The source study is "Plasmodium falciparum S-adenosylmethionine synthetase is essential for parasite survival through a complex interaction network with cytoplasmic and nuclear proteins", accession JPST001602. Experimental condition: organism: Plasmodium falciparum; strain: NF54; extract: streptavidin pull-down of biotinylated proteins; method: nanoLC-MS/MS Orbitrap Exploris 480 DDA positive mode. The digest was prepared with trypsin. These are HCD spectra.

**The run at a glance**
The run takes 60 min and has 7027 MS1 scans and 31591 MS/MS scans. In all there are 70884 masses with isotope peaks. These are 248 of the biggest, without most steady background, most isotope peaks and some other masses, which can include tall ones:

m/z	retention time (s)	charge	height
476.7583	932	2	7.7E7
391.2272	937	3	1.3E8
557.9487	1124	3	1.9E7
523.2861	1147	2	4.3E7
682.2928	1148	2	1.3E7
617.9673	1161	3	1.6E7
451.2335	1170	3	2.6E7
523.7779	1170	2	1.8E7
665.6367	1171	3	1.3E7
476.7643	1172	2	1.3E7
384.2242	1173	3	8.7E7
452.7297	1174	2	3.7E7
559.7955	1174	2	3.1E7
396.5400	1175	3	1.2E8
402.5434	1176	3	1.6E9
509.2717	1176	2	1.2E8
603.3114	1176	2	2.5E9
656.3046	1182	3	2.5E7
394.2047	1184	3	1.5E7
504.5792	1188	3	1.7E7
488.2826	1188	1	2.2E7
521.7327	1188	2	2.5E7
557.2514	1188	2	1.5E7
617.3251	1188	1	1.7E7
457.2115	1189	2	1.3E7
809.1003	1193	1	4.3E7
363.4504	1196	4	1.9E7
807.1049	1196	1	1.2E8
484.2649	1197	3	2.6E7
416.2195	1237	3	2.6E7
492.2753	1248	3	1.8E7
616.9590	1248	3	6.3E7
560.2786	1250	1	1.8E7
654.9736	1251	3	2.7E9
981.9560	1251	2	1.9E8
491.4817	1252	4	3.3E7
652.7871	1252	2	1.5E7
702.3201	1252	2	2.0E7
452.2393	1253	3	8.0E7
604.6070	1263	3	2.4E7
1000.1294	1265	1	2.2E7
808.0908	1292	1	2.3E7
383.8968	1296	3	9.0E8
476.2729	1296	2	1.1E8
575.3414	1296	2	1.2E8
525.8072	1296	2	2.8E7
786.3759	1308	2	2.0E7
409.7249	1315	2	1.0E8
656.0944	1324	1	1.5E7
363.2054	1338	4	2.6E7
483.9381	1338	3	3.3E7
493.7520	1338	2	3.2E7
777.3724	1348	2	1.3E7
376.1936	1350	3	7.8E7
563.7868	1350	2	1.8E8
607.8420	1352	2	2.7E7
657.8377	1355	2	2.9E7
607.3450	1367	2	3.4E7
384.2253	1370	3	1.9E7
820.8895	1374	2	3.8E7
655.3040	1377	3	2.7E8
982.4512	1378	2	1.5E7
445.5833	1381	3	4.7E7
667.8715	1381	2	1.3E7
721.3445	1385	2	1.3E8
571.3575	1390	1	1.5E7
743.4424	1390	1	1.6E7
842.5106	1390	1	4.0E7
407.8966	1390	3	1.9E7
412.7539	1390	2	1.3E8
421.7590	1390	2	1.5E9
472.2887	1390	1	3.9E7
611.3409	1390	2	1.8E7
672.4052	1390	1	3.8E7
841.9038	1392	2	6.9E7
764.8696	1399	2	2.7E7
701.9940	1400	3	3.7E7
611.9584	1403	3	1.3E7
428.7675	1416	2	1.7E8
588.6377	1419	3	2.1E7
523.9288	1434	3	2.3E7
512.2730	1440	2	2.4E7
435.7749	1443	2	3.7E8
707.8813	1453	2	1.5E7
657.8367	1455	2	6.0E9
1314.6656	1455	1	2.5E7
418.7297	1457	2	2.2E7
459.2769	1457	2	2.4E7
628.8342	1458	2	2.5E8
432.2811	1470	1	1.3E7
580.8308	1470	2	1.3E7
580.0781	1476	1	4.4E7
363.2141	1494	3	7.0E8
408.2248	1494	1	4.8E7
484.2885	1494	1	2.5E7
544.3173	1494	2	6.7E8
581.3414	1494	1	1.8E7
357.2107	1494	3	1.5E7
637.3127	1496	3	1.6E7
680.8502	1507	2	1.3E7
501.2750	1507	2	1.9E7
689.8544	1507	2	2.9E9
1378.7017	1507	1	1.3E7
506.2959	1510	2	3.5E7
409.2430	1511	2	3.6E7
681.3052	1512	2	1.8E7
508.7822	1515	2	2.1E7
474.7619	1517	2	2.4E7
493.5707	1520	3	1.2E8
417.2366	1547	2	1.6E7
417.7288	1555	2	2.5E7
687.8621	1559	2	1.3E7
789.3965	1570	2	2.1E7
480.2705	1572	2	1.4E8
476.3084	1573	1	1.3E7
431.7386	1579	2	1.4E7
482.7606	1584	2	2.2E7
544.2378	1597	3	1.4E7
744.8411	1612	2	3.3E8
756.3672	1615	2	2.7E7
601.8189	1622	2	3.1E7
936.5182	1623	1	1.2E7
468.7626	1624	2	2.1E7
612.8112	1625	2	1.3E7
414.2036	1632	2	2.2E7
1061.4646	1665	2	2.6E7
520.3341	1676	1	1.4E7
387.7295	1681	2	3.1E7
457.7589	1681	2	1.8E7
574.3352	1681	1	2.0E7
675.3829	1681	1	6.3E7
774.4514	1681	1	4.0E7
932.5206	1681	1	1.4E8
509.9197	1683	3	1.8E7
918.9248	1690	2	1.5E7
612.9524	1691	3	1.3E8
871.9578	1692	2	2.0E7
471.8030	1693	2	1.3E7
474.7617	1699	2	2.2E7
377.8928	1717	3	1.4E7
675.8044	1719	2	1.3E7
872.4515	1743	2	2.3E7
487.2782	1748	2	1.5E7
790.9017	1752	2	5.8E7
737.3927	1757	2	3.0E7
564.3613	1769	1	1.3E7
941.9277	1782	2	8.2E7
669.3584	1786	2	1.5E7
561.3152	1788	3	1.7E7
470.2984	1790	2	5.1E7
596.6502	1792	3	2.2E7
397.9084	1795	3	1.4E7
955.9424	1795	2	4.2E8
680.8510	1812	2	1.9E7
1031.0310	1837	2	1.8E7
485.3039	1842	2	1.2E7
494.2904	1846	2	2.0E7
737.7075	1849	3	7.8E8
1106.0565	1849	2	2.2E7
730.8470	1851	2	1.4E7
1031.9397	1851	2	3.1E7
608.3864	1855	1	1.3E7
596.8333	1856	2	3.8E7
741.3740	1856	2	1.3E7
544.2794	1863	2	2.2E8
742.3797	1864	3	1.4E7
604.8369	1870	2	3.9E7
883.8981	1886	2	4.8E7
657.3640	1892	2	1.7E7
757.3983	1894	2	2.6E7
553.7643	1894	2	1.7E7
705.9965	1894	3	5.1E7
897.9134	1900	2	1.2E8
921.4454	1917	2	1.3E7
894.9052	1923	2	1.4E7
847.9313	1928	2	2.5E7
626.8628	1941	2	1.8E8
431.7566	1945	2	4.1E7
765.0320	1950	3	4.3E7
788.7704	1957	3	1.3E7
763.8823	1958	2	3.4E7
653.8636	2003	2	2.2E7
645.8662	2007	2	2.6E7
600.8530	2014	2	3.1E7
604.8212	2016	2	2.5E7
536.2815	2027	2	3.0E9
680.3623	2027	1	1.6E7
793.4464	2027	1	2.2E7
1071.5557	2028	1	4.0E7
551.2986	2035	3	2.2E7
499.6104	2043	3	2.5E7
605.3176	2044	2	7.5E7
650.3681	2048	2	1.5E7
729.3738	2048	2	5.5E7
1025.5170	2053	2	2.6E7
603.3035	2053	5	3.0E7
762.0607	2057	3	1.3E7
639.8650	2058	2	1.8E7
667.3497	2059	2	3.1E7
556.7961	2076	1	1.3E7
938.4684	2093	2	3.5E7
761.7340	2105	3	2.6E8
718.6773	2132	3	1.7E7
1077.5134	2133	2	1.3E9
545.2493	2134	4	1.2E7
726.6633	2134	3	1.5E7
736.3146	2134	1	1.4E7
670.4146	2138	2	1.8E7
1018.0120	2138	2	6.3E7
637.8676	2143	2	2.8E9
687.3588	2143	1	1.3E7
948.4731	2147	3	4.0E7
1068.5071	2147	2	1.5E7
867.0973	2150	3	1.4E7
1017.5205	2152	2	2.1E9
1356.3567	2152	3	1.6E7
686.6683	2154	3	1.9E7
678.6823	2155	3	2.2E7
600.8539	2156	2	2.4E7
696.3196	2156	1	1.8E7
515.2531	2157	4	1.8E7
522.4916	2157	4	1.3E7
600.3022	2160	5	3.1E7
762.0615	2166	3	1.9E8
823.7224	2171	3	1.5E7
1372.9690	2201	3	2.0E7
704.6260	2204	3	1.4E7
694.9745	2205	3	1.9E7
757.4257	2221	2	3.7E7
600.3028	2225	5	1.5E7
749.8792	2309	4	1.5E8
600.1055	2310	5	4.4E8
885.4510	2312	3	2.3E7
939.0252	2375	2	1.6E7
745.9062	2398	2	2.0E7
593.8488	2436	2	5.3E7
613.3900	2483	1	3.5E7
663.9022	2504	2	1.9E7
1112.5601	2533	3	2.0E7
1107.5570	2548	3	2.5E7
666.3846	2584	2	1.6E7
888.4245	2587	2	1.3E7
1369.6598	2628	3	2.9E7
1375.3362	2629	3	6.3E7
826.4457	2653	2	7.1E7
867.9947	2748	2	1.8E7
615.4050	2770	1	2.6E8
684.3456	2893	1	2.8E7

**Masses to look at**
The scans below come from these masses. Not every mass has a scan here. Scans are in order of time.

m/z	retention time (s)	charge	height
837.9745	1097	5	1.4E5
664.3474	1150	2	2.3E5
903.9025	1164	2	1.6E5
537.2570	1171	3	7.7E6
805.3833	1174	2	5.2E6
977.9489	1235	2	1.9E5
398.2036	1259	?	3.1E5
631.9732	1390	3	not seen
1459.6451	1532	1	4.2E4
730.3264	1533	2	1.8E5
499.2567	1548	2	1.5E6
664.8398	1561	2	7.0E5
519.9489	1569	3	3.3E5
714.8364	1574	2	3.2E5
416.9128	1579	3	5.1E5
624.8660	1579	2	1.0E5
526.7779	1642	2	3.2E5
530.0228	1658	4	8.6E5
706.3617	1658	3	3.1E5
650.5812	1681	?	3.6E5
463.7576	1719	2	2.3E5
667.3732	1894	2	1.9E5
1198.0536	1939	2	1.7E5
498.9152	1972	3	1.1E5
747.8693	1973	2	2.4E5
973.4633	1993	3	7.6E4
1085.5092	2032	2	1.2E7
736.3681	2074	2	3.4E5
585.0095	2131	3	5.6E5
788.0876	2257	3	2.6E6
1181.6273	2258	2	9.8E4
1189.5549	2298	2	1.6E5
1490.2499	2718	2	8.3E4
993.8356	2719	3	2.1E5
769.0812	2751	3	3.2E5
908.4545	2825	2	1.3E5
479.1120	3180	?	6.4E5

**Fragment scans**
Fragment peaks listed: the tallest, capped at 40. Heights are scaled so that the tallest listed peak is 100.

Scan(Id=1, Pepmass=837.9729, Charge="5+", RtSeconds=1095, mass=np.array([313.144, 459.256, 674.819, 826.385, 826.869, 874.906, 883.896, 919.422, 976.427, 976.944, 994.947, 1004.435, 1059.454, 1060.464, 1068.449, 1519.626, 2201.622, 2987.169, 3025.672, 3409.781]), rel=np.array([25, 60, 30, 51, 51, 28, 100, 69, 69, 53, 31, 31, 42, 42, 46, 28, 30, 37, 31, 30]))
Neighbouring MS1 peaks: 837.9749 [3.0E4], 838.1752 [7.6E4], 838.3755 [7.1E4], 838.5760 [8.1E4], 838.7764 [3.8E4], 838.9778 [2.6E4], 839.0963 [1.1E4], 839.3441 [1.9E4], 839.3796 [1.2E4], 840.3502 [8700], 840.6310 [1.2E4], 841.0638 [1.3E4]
Putative IDs:
1. SSSNSHVESNTFQNKEETEVNADSAEQQNYDKEPSQK (low, 60%)
Identified fragments:
883.896,y15(2+)
976.427,y17(2+)
919.422,y16(2+)
459.256,y4
826.385,y14(2+)
1068.449,b19(2+)
1059.454,b19-H2O(2+)
994.947,b18-H2O(2+)
874.906,y15-H2O(2+)
1519.626,b14

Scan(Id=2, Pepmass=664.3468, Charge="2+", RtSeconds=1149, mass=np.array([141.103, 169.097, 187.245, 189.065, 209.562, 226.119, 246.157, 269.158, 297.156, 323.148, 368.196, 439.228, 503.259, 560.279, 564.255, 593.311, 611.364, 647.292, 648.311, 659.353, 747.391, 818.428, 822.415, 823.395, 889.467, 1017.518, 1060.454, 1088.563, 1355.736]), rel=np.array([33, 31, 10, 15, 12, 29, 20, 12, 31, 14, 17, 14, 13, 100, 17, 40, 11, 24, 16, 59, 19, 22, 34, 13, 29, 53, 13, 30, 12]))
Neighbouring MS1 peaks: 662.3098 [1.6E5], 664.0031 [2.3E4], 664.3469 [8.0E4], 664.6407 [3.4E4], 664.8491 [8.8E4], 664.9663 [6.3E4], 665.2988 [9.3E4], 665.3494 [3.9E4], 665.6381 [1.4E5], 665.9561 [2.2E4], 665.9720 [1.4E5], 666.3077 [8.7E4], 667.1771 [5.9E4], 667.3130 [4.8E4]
Putative IDs:
1. AAPAGAAAVETAEAK (high, 99%)
Identified fragments:
1017.518,y11
593.311,y13(2+)
297.156,internal-APAG
1088.563,y12
889.467,y9
226.119,internal-PAG
818.428,y8
747.391,y7
368.196,b5
439.228,b6

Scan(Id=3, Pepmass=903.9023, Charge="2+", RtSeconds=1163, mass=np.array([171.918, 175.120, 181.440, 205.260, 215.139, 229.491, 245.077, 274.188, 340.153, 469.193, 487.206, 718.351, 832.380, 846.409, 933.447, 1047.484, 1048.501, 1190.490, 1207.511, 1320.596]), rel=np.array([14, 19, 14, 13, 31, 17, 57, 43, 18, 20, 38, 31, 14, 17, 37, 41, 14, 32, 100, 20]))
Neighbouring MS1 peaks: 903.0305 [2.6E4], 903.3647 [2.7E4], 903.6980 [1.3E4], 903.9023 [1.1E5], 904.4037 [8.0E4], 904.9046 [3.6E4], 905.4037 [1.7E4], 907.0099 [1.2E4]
Putative IDs:
1. EIDEIC(cam)NSQTNNDVR (high, 99%)
Identified fragments:
1207.511,y10
245.077,internal-DE
274.188,y2
1047.484,y9
487.206,b4
933.447,y8
718.351,y6
215.139,a2
469.193,b4-H2O
1320.596,y11
175.120,y1
340.153,b3-H2O
846.409,y7

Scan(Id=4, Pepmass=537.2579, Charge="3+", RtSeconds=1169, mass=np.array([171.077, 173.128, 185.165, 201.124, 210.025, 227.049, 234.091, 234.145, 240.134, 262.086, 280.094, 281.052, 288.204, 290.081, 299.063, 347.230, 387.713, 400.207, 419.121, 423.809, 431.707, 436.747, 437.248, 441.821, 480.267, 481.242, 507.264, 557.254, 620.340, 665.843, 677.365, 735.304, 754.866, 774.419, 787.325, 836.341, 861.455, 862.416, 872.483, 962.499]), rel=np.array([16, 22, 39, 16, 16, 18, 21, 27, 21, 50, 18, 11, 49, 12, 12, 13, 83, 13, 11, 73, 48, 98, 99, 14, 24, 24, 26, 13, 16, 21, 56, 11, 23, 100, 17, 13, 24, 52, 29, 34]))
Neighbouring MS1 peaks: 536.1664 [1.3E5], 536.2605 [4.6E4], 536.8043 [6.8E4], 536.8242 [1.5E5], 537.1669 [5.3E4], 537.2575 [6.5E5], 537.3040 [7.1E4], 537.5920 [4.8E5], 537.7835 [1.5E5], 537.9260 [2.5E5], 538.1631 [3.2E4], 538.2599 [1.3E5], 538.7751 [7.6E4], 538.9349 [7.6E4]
Putative IDs:
1. TC(cam)EEKTSPGLC(cam)LSK (high, 99%)
Identified fragments:
774.419,y7
387.713,y7(2+)
677.365,y6
262.086,b2
962.499,y9
234.145,y2
507.264,y4
861.455,y8
754.866,y13(2+)
665.843,y12-H2O(2+)
234.091,a2
620.340,y5
836.341,b7
347.230,y3
419.121,internal-C(cam)EE

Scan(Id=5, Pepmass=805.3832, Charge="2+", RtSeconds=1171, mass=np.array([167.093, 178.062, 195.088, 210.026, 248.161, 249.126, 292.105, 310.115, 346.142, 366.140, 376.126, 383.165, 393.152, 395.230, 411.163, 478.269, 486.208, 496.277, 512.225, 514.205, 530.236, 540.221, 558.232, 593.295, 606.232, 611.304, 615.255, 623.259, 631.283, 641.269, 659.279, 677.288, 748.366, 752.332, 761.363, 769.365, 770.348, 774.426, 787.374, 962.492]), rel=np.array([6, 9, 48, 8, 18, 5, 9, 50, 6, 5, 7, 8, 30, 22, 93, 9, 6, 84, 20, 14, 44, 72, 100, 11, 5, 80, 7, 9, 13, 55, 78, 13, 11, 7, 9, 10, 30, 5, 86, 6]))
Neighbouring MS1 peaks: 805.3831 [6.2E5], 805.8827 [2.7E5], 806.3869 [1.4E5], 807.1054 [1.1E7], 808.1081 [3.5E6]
Putative IDs:
1. TC(cam)EEKTSPGLC(cam)LSK (low, 60%)
Identified fragments:
623.259,b11-H2O(2+)
962.492,y9
774.426,y7

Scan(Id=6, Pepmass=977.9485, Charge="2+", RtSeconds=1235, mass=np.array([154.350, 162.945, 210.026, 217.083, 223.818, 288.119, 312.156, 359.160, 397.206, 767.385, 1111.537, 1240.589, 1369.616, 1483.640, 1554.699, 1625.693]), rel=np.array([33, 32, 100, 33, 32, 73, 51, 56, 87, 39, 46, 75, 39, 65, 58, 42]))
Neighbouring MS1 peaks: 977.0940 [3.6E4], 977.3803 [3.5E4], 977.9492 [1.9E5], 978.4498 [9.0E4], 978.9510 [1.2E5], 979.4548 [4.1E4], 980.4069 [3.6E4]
Putative IDs:
1. ISEAANEENETEQISYK (fairly high, 90%)
Identified fragments:
397.206,y3
1240.589,y10
288.119,internal-SEA
1483.640,y12
1554.699,y13
359.160,internal-TEQ
312.156,b3-H2O
1111.537,y9
767.385,y6
1369.616,y11
217.083,internal-SE

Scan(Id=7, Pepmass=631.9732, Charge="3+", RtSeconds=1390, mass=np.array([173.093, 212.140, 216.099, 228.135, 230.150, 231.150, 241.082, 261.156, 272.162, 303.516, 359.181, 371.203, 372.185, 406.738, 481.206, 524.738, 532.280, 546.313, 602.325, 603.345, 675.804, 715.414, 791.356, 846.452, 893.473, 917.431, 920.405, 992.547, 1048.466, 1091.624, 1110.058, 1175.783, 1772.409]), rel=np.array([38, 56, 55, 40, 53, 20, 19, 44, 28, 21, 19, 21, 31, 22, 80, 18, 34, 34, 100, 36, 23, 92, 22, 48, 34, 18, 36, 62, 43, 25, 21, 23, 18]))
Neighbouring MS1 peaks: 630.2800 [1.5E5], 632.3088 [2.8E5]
Putative IDs:
1. MSTKEVDEQMLNVQNK (fairly high, 90%)
Identified fragments:
602.325,y5
715.414,y6
216.099,b4-NH3(2+)
846.452,y7
261.156,y2
1048.466,b9
920.405,b8
372.185,y3-NH3
791.356,b7
371.203,y3-H2O
524.738,b9(2+)

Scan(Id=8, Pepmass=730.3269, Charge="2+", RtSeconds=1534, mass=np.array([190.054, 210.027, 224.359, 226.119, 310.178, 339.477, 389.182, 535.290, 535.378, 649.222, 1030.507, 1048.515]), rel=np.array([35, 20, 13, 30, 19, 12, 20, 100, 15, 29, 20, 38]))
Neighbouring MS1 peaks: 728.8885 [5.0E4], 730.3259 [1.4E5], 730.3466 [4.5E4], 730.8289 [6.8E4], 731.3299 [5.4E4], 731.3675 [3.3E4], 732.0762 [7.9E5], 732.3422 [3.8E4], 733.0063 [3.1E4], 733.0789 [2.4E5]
Putative IDs:
1. (ac)-M(ox)DSQEYIPQYK (fairly high, 90%)
Identified fragments:
535.290,y4
190.054,b1
226.119,internal-PQ
649.222,b5
389.182,internal-PQY
310.178,y2

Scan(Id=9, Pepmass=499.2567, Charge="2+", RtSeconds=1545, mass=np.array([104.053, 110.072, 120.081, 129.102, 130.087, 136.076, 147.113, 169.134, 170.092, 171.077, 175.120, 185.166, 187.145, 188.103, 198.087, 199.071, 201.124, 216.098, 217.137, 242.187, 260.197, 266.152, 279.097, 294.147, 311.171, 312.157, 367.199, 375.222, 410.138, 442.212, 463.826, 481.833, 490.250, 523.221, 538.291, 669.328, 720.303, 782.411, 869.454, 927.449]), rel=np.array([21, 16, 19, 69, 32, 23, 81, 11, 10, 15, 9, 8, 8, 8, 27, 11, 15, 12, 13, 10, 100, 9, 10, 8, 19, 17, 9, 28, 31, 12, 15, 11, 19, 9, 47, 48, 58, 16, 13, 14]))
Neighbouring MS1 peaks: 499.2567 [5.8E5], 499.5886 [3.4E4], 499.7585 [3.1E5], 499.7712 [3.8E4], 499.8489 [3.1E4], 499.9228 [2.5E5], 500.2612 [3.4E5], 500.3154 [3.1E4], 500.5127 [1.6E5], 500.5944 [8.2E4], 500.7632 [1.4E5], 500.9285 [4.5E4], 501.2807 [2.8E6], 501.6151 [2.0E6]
Putative IDs:
1. QSLMYDIK (high, 99%)
Identified fragments:
260.197,y2
147.113,y1
129.102,y1-H2O
720.303,b6-H2O
669.328,y5
538.291,y4
130.087,y1-NH3
410.138,internal-MYD
375.222,y3
198.087,b2-H2O
136.076,Imm-Y
104.053,Imm-M
490.250,parent-H2O(2+)
311.171,b3-H2O
312.157,b3-NH3
782.411,y6
201.124,internal-SL
869.454,y7
442.212,b4-H2O
216.098,b2
199.071,b2-NH3
279.097,internal-YD
242.187,y2-H2O
523.221,internal-LMYD
188.103,a2

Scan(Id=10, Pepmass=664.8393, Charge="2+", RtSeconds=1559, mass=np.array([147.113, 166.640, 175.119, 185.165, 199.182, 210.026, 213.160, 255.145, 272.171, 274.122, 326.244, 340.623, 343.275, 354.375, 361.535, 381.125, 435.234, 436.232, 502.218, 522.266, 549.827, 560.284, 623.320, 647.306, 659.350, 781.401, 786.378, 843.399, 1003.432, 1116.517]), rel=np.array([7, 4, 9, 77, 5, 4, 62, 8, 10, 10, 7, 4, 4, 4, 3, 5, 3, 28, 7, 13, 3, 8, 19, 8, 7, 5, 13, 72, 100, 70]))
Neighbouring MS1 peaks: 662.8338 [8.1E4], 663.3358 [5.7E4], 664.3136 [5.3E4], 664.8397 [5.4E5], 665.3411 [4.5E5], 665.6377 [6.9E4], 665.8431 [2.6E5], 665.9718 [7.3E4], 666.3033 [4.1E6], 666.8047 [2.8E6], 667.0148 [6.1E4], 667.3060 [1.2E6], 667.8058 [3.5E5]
Putative IDs:
1. VIIC(cam)GYTSYPR (high, 99%)
Identified fragments:
1003.432,y8
185.165,a2
843.399,y7
1116.517,y9
213.160,b2
623.320,y5
522.266,y4
786.378,y6
274.122,internal-IC(cam)
272.171,y2
175.119,y1
255.145,y2-NH3
326.244,b3
502.218,y8(2+)
381.125,internal-C(cam)GY
435.234,y3

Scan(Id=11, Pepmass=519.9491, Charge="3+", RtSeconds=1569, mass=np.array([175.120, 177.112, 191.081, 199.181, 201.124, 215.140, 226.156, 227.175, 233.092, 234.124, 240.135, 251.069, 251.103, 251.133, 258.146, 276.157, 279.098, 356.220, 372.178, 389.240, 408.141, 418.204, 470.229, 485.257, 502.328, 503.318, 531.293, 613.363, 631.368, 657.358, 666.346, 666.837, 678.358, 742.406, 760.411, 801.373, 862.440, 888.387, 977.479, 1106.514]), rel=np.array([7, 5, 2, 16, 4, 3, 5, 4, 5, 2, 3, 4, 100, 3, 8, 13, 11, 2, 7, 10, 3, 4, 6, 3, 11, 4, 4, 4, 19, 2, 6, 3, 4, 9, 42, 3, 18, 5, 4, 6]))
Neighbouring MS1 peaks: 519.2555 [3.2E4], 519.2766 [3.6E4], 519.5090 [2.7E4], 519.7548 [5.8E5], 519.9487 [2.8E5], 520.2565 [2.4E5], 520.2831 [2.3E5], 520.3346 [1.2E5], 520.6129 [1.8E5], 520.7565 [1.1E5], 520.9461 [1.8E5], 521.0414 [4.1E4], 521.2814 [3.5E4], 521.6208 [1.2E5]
Putative IDs:
1. LIPKEDPSFLNER (high, 99%)
Identified fragments:
862.440,y7
199.181,a2
175.120,y1
1106.514,y9
666.346,y11(2+)
531.293,y4
678.358,y5
418.204,y3
227.175,b2
977.479,y8

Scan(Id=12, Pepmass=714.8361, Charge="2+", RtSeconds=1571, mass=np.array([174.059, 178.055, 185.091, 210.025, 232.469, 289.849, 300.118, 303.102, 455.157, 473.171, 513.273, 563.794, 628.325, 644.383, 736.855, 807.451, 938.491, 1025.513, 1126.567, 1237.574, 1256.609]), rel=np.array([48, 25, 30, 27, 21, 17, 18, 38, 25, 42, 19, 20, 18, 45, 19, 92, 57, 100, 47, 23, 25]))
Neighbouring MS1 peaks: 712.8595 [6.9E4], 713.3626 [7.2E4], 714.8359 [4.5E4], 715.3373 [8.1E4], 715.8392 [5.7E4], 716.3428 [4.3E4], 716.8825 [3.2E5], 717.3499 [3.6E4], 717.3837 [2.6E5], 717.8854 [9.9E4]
Putative IDs:
1. (ac)-METSMYNNLRK (high, 99%)
Identified fragments:
1025.513,y8
807.451,y6
938.491,y7
174.059,b1
1126.567,y9
644.383,y5
473.171,b4-H2O
303.102,b2
563.794,y9(2+)
513.273,y8(2+)

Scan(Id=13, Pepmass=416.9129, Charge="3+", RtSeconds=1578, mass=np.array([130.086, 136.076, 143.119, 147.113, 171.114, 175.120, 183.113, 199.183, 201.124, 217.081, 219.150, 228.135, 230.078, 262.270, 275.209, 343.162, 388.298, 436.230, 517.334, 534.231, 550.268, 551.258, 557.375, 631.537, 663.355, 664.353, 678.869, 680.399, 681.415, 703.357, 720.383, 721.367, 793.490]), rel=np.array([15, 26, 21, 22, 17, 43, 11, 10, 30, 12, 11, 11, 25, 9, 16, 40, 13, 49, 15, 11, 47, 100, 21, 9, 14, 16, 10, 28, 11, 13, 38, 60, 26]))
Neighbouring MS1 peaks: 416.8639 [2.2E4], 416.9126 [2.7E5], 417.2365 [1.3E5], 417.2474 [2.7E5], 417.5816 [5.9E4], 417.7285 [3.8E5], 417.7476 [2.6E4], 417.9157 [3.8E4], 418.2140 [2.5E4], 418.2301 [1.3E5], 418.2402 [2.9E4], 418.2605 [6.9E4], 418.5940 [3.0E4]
Putative IDs:
1. INDIIYEIKK (high, 99%)
Identified fragments:
343.162,b3
680.399,y5
136.076,Imm-Y
793.490,y6
147.113,y1
275.209,y2
517.334,y4
130.086,y1-NH3
228.135,b2

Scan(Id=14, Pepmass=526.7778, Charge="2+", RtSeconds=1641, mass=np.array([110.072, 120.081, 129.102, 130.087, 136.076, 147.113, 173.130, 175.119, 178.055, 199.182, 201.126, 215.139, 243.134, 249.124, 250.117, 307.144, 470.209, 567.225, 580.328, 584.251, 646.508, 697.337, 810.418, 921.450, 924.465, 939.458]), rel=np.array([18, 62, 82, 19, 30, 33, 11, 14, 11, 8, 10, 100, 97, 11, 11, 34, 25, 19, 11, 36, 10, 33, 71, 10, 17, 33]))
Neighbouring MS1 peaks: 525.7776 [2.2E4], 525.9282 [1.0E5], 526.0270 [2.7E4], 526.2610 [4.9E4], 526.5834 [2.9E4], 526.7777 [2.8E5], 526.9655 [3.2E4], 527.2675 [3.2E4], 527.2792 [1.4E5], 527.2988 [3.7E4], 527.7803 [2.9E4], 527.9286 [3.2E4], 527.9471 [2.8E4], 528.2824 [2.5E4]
Putative IDs:
1. IELLNYC(cam)K (high, 99%)
Identified fragments:
215.139,a2
243.134,b2
129.102,y1-H2O
810.418,y6
584.251,y4
307.144,y2
697.337,y5
147.113,y1
939.458,y7
136.076,Imm-Y
470.209,y3
130.087,y1-NH3
567.225,y4-NH3
921.450,y7-H2O

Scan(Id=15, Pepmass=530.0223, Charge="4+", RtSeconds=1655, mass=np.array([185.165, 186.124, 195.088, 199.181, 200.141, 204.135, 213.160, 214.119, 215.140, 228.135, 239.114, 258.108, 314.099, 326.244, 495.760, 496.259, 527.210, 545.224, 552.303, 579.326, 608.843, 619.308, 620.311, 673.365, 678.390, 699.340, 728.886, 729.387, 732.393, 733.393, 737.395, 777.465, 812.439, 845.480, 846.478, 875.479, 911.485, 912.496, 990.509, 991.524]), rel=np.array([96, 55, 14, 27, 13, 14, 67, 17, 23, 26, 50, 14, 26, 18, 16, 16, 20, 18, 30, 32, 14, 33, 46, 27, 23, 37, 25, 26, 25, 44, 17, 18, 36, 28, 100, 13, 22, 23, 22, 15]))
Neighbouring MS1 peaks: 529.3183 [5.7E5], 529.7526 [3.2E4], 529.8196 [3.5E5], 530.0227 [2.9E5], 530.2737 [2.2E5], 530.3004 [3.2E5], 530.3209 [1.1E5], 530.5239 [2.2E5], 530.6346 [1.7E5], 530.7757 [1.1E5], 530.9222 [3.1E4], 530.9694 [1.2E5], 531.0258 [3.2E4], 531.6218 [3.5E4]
Putative IDs:
1. NVDSEVQEIIDEKDEKVK (fairly high, 90%)
Identified fragments:
186.124,a2
552.303,y9(2+)
673.365,y11(2+)
729.387,y12-NH3(2+) 13C
728.886,y12-NH3(2+)
990.509,y8
527.210,b5-H2O
545.224,b5
214.119,b2
737.395,y12(2+)
496.259,y8(2+) 13C
495.760,y8(2+)
608.843,y10(2+)
875.479,y7

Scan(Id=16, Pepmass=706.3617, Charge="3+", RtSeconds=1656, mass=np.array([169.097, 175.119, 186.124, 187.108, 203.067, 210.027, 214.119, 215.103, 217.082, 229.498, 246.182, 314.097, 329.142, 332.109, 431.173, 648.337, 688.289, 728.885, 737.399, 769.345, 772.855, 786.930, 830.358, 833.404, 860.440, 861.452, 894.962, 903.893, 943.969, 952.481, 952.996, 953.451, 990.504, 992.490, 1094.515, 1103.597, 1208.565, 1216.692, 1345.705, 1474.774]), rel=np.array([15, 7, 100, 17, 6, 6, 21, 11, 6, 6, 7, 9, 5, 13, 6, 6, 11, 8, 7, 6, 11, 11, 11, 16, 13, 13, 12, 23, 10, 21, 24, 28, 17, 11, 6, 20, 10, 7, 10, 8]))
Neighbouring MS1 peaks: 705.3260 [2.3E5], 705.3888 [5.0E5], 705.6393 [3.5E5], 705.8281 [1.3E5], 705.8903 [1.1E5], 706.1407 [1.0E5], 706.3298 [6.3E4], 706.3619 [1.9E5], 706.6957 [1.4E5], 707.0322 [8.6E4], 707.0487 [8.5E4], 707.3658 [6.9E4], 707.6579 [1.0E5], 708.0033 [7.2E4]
The same neutral mass as scan 15, at another charge and at about the same time. Shared peaks include that scan's b2, y8 and y12(2+).
Putative IDs:
1. NVDSEVQEIIDEKDEKVK (high, 99%)
Identified fragments:
186.124,a2
952.481,y16(2+)
214.119,b2
1103.597,y9
187.108,internal-VD-CO
990.504,y8
332.109,internal-DSE
894.962,y15(2+)
786.930,y13(2+)
215.103,internal-VD
943.969,y16-NH3(2+)
1345.705,y11
314.097,internal-DSE-H2O
728.885,y12-NH3(2+)
246.182,y2
737.399,y12(2+)
1216.692,y10
203.067,internal-DS
217.082,internal-SE
329.142,b3

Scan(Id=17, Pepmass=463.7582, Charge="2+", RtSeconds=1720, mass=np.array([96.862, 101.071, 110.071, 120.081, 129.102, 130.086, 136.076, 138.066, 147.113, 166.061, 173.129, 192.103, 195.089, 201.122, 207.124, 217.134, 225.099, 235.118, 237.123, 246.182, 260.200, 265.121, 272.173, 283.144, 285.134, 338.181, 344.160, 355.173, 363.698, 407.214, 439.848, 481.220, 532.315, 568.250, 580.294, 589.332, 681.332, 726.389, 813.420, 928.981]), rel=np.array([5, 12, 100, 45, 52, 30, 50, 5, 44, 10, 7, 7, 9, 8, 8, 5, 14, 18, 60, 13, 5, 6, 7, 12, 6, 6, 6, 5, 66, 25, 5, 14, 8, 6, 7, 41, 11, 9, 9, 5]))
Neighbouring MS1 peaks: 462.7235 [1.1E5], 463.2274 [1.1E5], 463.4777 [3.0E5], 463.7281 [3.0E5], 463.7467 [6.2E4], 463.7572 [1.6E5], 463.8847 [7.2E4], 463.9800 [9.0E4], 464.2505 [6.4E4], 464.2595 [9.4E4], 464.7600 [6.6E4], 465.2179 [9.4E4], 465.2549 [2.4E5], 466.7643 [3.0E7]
Putative IDs:
1. LSHGSAQVK (high, 99%)
Identified fragments:
110.071,Imm-H
363.698,y7(2+)
129.102,y1-H2O
147.113,y1
589.332,y6
130.086,y1-NH3
407.214,y8(2+)
225.099,internal-SH
246.182,y2
101.071,Imm-Q
681.332,b7
813.420,y8
195.089,internal-HG
726.389,y7
201.122,b2
532.315,y5
173.129,a2
338.181,b3

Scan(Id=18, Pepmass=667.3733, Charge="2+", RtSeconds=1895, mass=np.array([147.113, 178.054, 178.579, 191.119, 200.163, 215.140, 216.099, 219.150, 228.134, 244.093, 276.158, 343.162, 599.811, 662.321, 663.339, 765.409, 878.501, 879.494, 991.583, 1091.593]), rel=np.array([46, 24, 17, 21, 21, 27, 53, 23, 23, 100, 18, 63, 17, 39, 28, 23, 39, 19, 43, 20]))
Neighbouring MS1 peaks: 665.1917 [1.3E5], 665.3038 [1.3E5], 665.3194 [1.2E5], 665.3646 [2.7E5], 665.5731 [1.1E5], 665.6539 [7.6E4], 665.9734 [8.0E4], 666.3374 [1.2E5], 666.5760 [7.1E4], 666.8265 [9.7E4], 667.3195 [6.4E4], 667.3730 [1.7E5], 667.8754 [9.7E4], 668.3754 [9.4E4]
Putative IDs:
1. NEVIIQDYIVK (high, 99%)
Identified fragments:
244.093,b2
343.162,b3
216.099,a2
147.113,y1
991.583,y8
878.501,y7
765.409,y6

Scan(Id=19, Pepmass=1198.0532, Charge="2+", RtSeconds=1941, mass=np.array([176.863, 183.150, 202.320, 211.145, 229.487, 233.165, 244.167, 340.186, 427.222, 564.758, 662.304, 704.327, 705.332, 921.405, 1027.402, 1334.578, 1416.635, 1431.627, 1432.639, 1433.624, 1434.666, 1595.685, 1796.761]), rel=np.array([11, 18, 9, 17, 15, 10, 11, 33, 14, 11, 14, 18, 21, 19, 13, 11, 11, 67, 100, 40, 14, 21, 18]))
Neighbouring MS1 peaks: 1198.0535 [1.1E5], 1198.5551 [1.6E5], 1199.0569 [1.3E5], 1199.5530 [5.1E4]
Putative IDs:
1. FLPLESNYPYSYTSAGNSC(cam)PK (fairly high, 90%)
Identified fragments:
1432.639,y13 13C
1431.627,y13
340.186,internal-PLE
921.405,y9
704.327,internal-PLESNY
662.304,y6
427.222,internal-PLES
1334.578,y12
244.167,y2
233.165,a2

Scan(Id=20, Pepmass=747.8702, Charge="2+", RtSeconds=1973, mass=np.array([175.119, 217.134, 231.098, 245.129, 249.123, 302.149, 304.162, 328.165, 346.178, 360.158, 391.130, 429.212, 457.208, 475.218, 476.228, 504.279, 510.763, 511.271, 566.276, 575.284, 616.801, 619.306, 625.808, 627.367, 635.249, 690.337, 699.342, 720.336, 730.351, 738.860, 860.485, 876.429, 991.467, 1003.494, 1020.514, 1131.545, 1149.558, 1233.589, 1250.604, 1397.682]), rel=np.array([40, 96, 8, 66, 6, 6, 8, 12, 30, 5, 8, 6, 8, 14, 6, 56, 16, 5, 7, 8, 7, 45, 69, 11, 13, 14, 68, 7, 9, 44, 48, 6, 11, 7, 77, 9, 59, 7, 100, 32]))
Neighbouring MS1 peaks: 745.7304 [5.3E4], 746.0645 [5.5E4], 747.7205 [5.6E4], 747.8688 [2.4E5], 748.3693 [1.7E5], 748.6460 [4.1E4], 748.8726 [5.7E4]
Putative IDs:
1. PFTEC(cam)LKDTVER (high, 99%)
Identified fragments:
1250.604,y10
217.134,a2
1020.514,y8
625.808,y10(2+)
699.342,y11(2+)
245.129,b2
1149.558,y9
504.279,y4
860.485,y7
619.306,y5
738.860,parent-H2O(2+)
175.119,y1
1397.682,y11
346.178,b3
510.763,y8(2+)
475.218,b4
690.337,y11-H2O(2+)
635.249,b5
328.165,b3-H2O
991.467,b8
1131.545,y9-H2O
575.284,y9(2+)
391.130,internal-TEC(cam)
457.208,b4-H2O
304.162,y2
231.098,internal-TE
1233.589,y10-NH3
616.801,y10-H2O(2+)
566.276,y9-H2O(2+)
1003.494,y8-NH3
876.429,b7
249.123,internal-FT

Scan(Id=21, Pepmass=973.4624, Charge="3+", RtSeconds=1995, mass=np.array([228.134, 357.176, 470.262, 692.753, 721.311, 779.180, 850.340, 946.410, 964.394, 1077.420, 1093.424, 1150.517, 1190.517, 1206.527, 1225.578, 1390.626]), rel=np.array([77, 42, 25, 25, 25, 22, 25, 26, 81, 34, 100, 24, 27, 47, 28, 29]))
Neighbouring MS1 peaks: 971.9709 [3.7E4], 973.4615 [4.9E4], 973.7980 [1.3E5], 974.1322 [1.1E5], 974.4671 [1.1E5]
Putative IDs:
1. NLELLNEGC(cam)DKEIALIENEC(cam)TNGNR (fairly high, 90%)
Identified fragments:
1093.424,y9
964.394,y8
228.134,b2
1206.527,y10
357.176,b3
1390.626,y12
470.262,b4
721.311,y6
850.340,y7

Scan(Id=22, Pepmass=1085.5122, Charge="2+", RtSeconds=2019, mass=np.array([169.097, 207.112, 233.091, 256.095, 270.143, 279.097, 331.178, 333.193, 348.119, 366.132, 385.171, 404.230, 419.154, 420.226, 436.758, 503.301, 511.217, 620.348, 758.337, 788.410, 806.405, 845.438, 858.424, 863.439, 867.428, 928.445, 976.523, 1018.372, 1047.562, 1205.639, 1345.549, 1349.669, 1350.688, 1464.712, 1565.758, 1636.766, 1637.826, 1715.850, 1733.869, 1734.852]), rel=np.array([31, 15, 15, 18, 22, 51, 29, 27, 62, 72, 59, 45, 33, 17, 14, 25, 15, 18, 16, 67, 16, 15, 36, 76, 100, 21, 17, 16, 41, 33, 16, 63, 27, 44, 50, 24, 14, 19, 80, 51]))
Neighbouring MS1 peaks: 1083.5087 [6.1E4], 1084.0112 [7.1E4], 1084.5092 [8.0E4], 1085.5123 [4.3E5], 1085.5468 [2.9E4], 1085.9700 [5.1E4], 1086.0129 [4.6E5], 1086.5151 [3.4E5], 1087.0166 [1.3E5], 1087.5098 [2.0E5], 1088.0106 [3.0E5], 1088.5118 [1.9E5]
Putative IDs: unassigned

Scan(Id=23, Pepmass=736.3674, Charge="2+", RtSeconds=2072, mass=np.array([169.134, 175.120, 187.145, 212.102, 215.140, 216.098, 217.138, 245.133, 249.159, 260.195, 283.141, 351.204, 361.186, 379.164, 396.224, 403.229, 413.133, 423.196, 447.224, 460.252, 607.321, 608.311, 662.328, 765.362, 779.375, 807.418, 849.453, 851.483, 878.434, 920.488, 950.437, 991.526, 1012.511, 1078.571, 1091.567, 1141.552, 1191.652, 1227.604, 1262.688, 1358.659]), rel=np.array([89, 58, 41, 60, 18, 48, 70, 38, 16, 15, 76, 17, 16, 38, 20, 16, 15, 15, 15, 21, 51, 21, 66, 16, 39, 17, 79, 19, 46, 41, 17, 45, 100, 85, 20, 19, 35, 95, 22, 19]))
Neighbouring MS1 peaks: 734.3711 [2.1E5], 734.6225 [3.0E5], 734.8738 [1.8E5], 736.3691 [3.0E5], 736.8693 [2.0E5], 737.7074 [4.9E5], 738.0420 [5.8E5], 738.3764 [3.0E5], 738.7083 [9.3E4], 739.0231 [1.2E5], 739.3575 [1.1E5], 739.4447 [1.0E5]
Putative IDs:
1. LMSQYIEFVADR (high, 99%)
Identified fragments:
1012.511,y8
1227.604,y10
849.453,y7
217.138,a2
175.120,y1
607.321,y5
245.133,b2
379.164,internal-SQY
460.252,y4
1358.659,y11
361.186,y3
447.224,internal-EFVA

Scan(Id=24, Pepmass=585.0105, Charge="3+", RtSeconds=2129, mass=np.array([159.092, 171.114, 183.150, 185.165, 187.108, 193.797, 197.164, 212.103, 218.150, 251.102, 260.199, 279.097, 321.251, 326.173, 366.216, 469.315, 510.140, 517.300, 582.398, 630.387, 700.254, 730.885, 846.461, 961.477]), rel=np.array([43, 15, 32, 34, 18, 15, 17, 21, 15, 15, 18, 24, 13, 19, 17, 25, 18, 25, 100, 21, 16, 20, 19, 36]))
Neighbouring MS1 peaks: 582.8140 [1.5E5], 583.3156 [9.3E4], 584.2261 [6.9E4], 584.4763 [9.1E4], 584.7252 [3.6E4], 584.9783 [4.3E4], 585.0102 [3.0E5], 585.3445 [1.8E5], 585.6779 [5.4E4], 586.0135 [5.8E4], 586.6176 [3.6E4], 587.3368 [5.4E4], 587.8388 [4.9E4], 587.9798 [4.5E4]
Putative IDs:
1. KIQVLPIDDTIEGLAK (high, 99%)
Identified fragments:
582.398,b5
961.477,y9
517.300,y5
469.315,b4
630.387,y6
846.461,y8
326.173,internal-PID
366.216,y7(2+)
171.114,internal-GL
218.150,y2

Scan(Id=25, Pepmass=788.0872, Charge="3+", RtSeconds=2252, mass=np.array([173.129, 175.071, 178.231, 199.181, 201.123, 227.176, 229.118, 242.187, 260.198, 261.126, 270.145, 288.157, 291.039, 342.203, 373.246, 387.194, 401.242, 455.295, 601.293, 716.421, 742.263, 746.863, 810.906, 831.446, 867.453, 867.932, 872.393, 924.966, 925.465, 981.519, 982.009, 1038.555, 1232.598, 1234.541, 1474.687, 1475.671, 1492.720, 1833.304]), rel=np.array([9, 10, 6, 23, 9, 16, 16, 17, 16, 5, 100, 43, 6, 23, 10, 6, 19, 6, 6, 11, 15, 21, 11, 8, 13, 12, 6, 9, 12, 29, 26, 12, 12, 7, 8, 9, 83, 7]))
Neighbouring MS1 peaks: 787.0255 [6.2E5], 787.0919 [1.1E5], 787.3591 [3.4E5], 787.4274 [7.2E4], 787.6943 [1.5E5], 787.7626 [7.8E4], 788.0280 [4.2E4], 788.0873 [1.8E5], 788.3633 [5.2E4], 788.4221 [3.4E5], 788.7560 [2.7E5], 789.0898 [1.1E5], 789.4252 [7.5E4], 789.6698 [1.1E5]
Putative IDs:
1. SSLIIDIKPYGENTDLDEVLK (high, 99%)
Identified fragments:
270.145,b3-H2O
1492.720,y13
288.157,b3
981.519,y17(2+)
342.203,internal-IID
199.181,internal-LI-CO
746.863,y13(2+)
401.242,b4
242.187,y2-H2O
260.198,y2
229.118,internal-ID
227.176,internal-LI
867.453,y15(2+)
1232.598,y11
925.465,y16(2+) 13C
716.421,y6
810.906,y14(2+)
373.246,a4
175.071,b2
924.966,y16(2+)
173.129,internal-SL-CO
201.123,internal-SL
831.446,y7
261.126,internal-PY

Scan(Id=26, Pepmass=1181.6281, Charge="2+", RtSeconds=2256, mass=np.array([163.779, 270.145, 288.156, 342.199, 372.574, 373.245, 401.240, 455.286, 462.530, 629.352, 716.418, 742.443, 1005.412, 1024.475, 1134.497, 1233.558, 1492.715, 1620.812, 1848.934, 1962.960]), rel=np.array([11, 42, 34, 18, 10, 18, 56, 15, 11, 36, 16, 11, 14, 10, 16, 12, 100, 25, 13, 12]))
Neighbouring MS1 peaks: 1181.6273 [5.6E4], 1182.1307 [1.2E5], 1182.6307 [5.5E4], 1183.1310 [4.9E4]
Same neutral mass as scan 25, in a different charge state and at about the same time. The peaks in common include scan 25's b3, b4, y6 and y13.
Putative IDs:
1. SSLIIDIKPYGENTDLDEVLK (fairly high, 90%)
Identified fragments:
1492.715,y13
401.240,b4
270.145,b3-H2O
629.352,b6
288.156,b3
1620.812,y14
373.245,a4
716.418,y6
455.286,internal-LIID
1848.934,y16
742.443,b7

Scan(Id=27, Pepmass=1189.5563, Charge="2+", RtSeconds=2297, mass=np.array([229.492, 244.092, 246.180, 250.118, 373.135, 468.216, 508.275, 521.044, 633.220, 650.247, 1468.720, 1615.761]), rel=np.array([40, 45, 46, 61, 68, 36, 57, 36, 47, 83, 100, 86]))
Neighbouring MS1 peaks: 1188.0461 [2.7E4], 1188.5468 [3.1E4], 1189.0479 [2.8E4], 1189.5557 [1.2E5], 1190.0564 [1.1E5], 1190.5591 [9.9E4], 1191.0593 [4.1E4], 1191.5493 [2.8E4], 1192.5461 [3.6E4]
Putative IDs:
1. NYDQELFYNENVNNIFDVK (fairly high, 90%)
Identified fragments:
1468.720,y12
1615.761,y13
650.247,b5
373.135,internal-DQE
250.118,a2
508.275,y4
633.220,b5-NH3
246.180,y2
244.092,internal-DQ

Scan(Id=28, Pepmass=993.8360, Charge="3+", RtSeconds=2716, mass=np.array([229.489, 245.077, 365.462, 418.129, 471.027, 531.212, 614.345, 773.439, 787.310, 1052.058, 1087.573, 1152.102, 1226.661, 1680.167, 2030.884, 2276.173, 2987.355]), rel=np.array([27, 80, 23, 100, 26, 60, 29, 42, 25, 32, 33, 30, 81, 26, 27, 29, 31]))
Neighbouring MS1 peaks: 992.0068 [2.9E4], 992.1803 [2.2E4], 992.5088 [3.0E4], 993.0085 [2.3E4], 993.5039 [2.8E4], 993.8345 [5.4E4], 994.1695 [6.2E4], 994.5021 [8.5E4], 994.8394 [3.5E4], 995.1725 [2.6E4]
Putative IDs:
1. (ac)-MEDLFQASVNYVNSLPNNKPLSVETK (low, 60%)
Identified fragments:
418.129,b3
1226.661,y11
245.077,internal-ED
531.212,b4
773.439,y7
1087.573,y20(2+)
1052.058,y19(2+)

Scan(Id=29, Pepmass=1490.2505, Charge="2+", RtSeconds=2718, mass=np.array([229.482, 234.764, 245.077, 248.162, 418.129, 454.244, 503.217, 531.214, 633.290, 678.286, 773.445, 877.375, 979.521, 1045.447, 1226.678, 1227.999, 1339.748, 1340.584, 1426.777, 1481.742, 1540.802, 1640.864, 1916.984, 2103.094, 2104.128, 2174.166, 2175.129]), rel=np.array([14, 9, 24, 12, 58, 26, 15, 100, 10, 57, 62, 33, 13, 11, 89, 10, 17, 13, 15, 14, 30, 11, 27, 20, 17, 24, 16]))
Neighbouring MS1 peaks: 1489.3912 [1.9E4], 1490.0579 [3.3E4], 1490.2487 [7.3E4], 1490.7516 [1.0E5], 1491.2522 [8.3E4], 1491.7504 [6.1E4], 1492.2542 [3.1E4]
Putative IDs:
1. (ac)-MEDLFQASVNYVNSLPNNKPLSVETK (high, 99%)
Identified fragments:
531.214,b4
1226.678,y11
773.445,y7
418.129,b3
678.286,b5
877.375,b7
1540.802,y14
1916.984,y17
454.244,internal-PNNK
245.077,internal-ED
2174.166,y20
2103.094,y19
1339.748,y12
1426.777,y13
503.217,a4
1481.742,parent-NH3(2+)
1340.584,b11
248.162,y2
1045.447,b9-H2O

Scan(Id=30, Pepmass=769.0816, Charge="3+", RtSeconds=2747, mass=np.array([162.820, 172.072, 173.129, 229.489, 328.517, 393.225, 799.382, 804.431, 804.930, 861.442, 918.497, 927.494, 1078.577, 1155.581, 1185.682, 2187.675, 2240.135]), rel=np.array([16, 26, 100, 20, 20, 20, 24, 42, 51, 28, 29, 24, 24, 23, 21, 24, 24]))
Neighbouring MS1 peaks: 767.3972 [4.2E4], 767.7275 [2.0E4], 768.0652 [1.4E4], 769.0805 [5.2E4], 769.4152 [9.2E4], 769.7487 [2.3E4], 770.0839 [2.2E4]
Putative IDs:
1. SLGNVINPLEIIDKYGADAFR (fairly high, 90%)
Identified fragments:
173.129,a2
804.930,y14(2+) 13C
804.431,y14(2+)
861.442,y15(2+)
172.072,internal-GN
799.382,y7
1155.581,y10
393.225,y3

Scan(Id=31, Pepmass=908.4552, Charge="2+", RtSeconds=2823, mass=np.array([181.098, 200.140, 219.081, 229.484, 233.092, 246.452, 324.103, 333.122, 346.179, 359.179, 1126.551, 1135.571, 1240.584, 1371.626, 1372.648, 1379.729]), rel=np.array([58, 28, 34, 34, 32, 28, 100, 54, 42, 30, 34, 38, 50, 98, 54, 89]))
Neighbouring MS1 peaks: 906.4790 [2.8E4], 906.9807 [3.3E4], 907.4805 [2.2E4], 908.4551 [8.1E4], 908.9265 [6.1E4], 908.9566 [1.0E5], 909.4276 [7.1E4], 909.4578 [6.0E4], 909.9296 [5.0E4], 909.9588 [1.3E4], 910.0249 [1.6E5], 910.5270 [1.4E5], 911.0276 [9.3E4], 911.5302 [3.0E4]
Putative IDs:
1. YC(cam)LPFNINC(cam)LFNIK (low, 60%)
Identified fragments:
324.103,b2
1379.729,y11
1135.571,y9

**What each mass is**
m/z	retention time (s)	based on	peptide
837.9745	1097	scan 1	SSSNSHVESNTFQNKEETEVNADSAEQQNYDKEPSQK (uncertain)
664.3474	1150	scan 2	AAPAGAAAVETAEAK
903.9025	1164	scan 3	EIDEIC(cam)NSQTNNDVR
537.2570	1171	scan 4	TC(cam)EEKTSPGLC(cam)LSK
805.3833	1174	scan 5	TC(cam)EEKTSPGLC(cam)LSK (uncertain)
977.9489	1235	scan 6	ISEAANEENETEQISYK
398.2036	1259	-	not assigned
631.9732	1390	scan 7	MSTKEVDEQMLNVQNK
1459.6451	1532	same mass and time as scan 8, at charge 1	(ac)-M(ox)DSQEYIPQYK
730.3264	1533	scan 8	(ac)-M(ox)DSQEYIPQYK
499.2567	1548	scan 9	QSLMYDIK
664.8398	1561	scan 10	VIIC(cam)GYTSYPR
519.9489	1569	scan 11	LIPKEDPSFLNER
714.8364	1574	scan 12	(ac)-METSMYNNLRK
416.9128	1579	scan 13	INDIIYEIKK
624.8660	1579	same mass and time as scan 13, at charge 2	INDIIYEIKK
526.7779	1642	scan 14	IELLNYC(cam)K
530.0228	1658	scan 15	NVDSEVQEIIDEKDEKVK
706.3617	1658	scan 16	NVDSEVQEIIDEKDEKVK
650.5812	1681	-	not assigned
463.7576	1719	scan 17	LSHGSAQVK
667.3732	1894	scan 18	NEVIIQDYIVK
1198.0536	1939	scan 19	FLPLESNYPYSYTSAGNSC(cam)PK
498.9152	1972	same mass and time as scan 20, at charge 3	PFTEC(cam)LKDTVER
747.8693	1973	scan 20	PFTEC(cam)LKDTVER
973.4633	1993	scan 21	NLELLNEGC(cam)DKEIALIENEC(cam)TNGNR
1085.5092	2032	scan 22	not assigned
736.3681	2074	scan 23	LMSQYIEFVADR
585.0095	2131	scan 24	KIQVLPIDDTIEGLAK
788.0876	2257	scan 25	SSLIIDIKPYGENTDLDEVLK
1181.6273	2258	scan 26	SSLIIDIKPYGENTDLDEVLK
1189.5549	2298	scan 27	NYDQELFYNENVNNIFDVK
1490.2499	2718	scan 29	(ac)-MEDLFQASVNYVNSLPNNKPLSVETK
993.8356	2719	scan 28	(ac)-MEDLFQASVNYVNSLPNNKPLSVETK (uncertain)
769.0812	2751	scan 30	SLGNVINPLEIIDKYGADAFR
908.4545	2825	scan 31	YC(cam)LPFNINC(cam)LFNIK (uncertain)
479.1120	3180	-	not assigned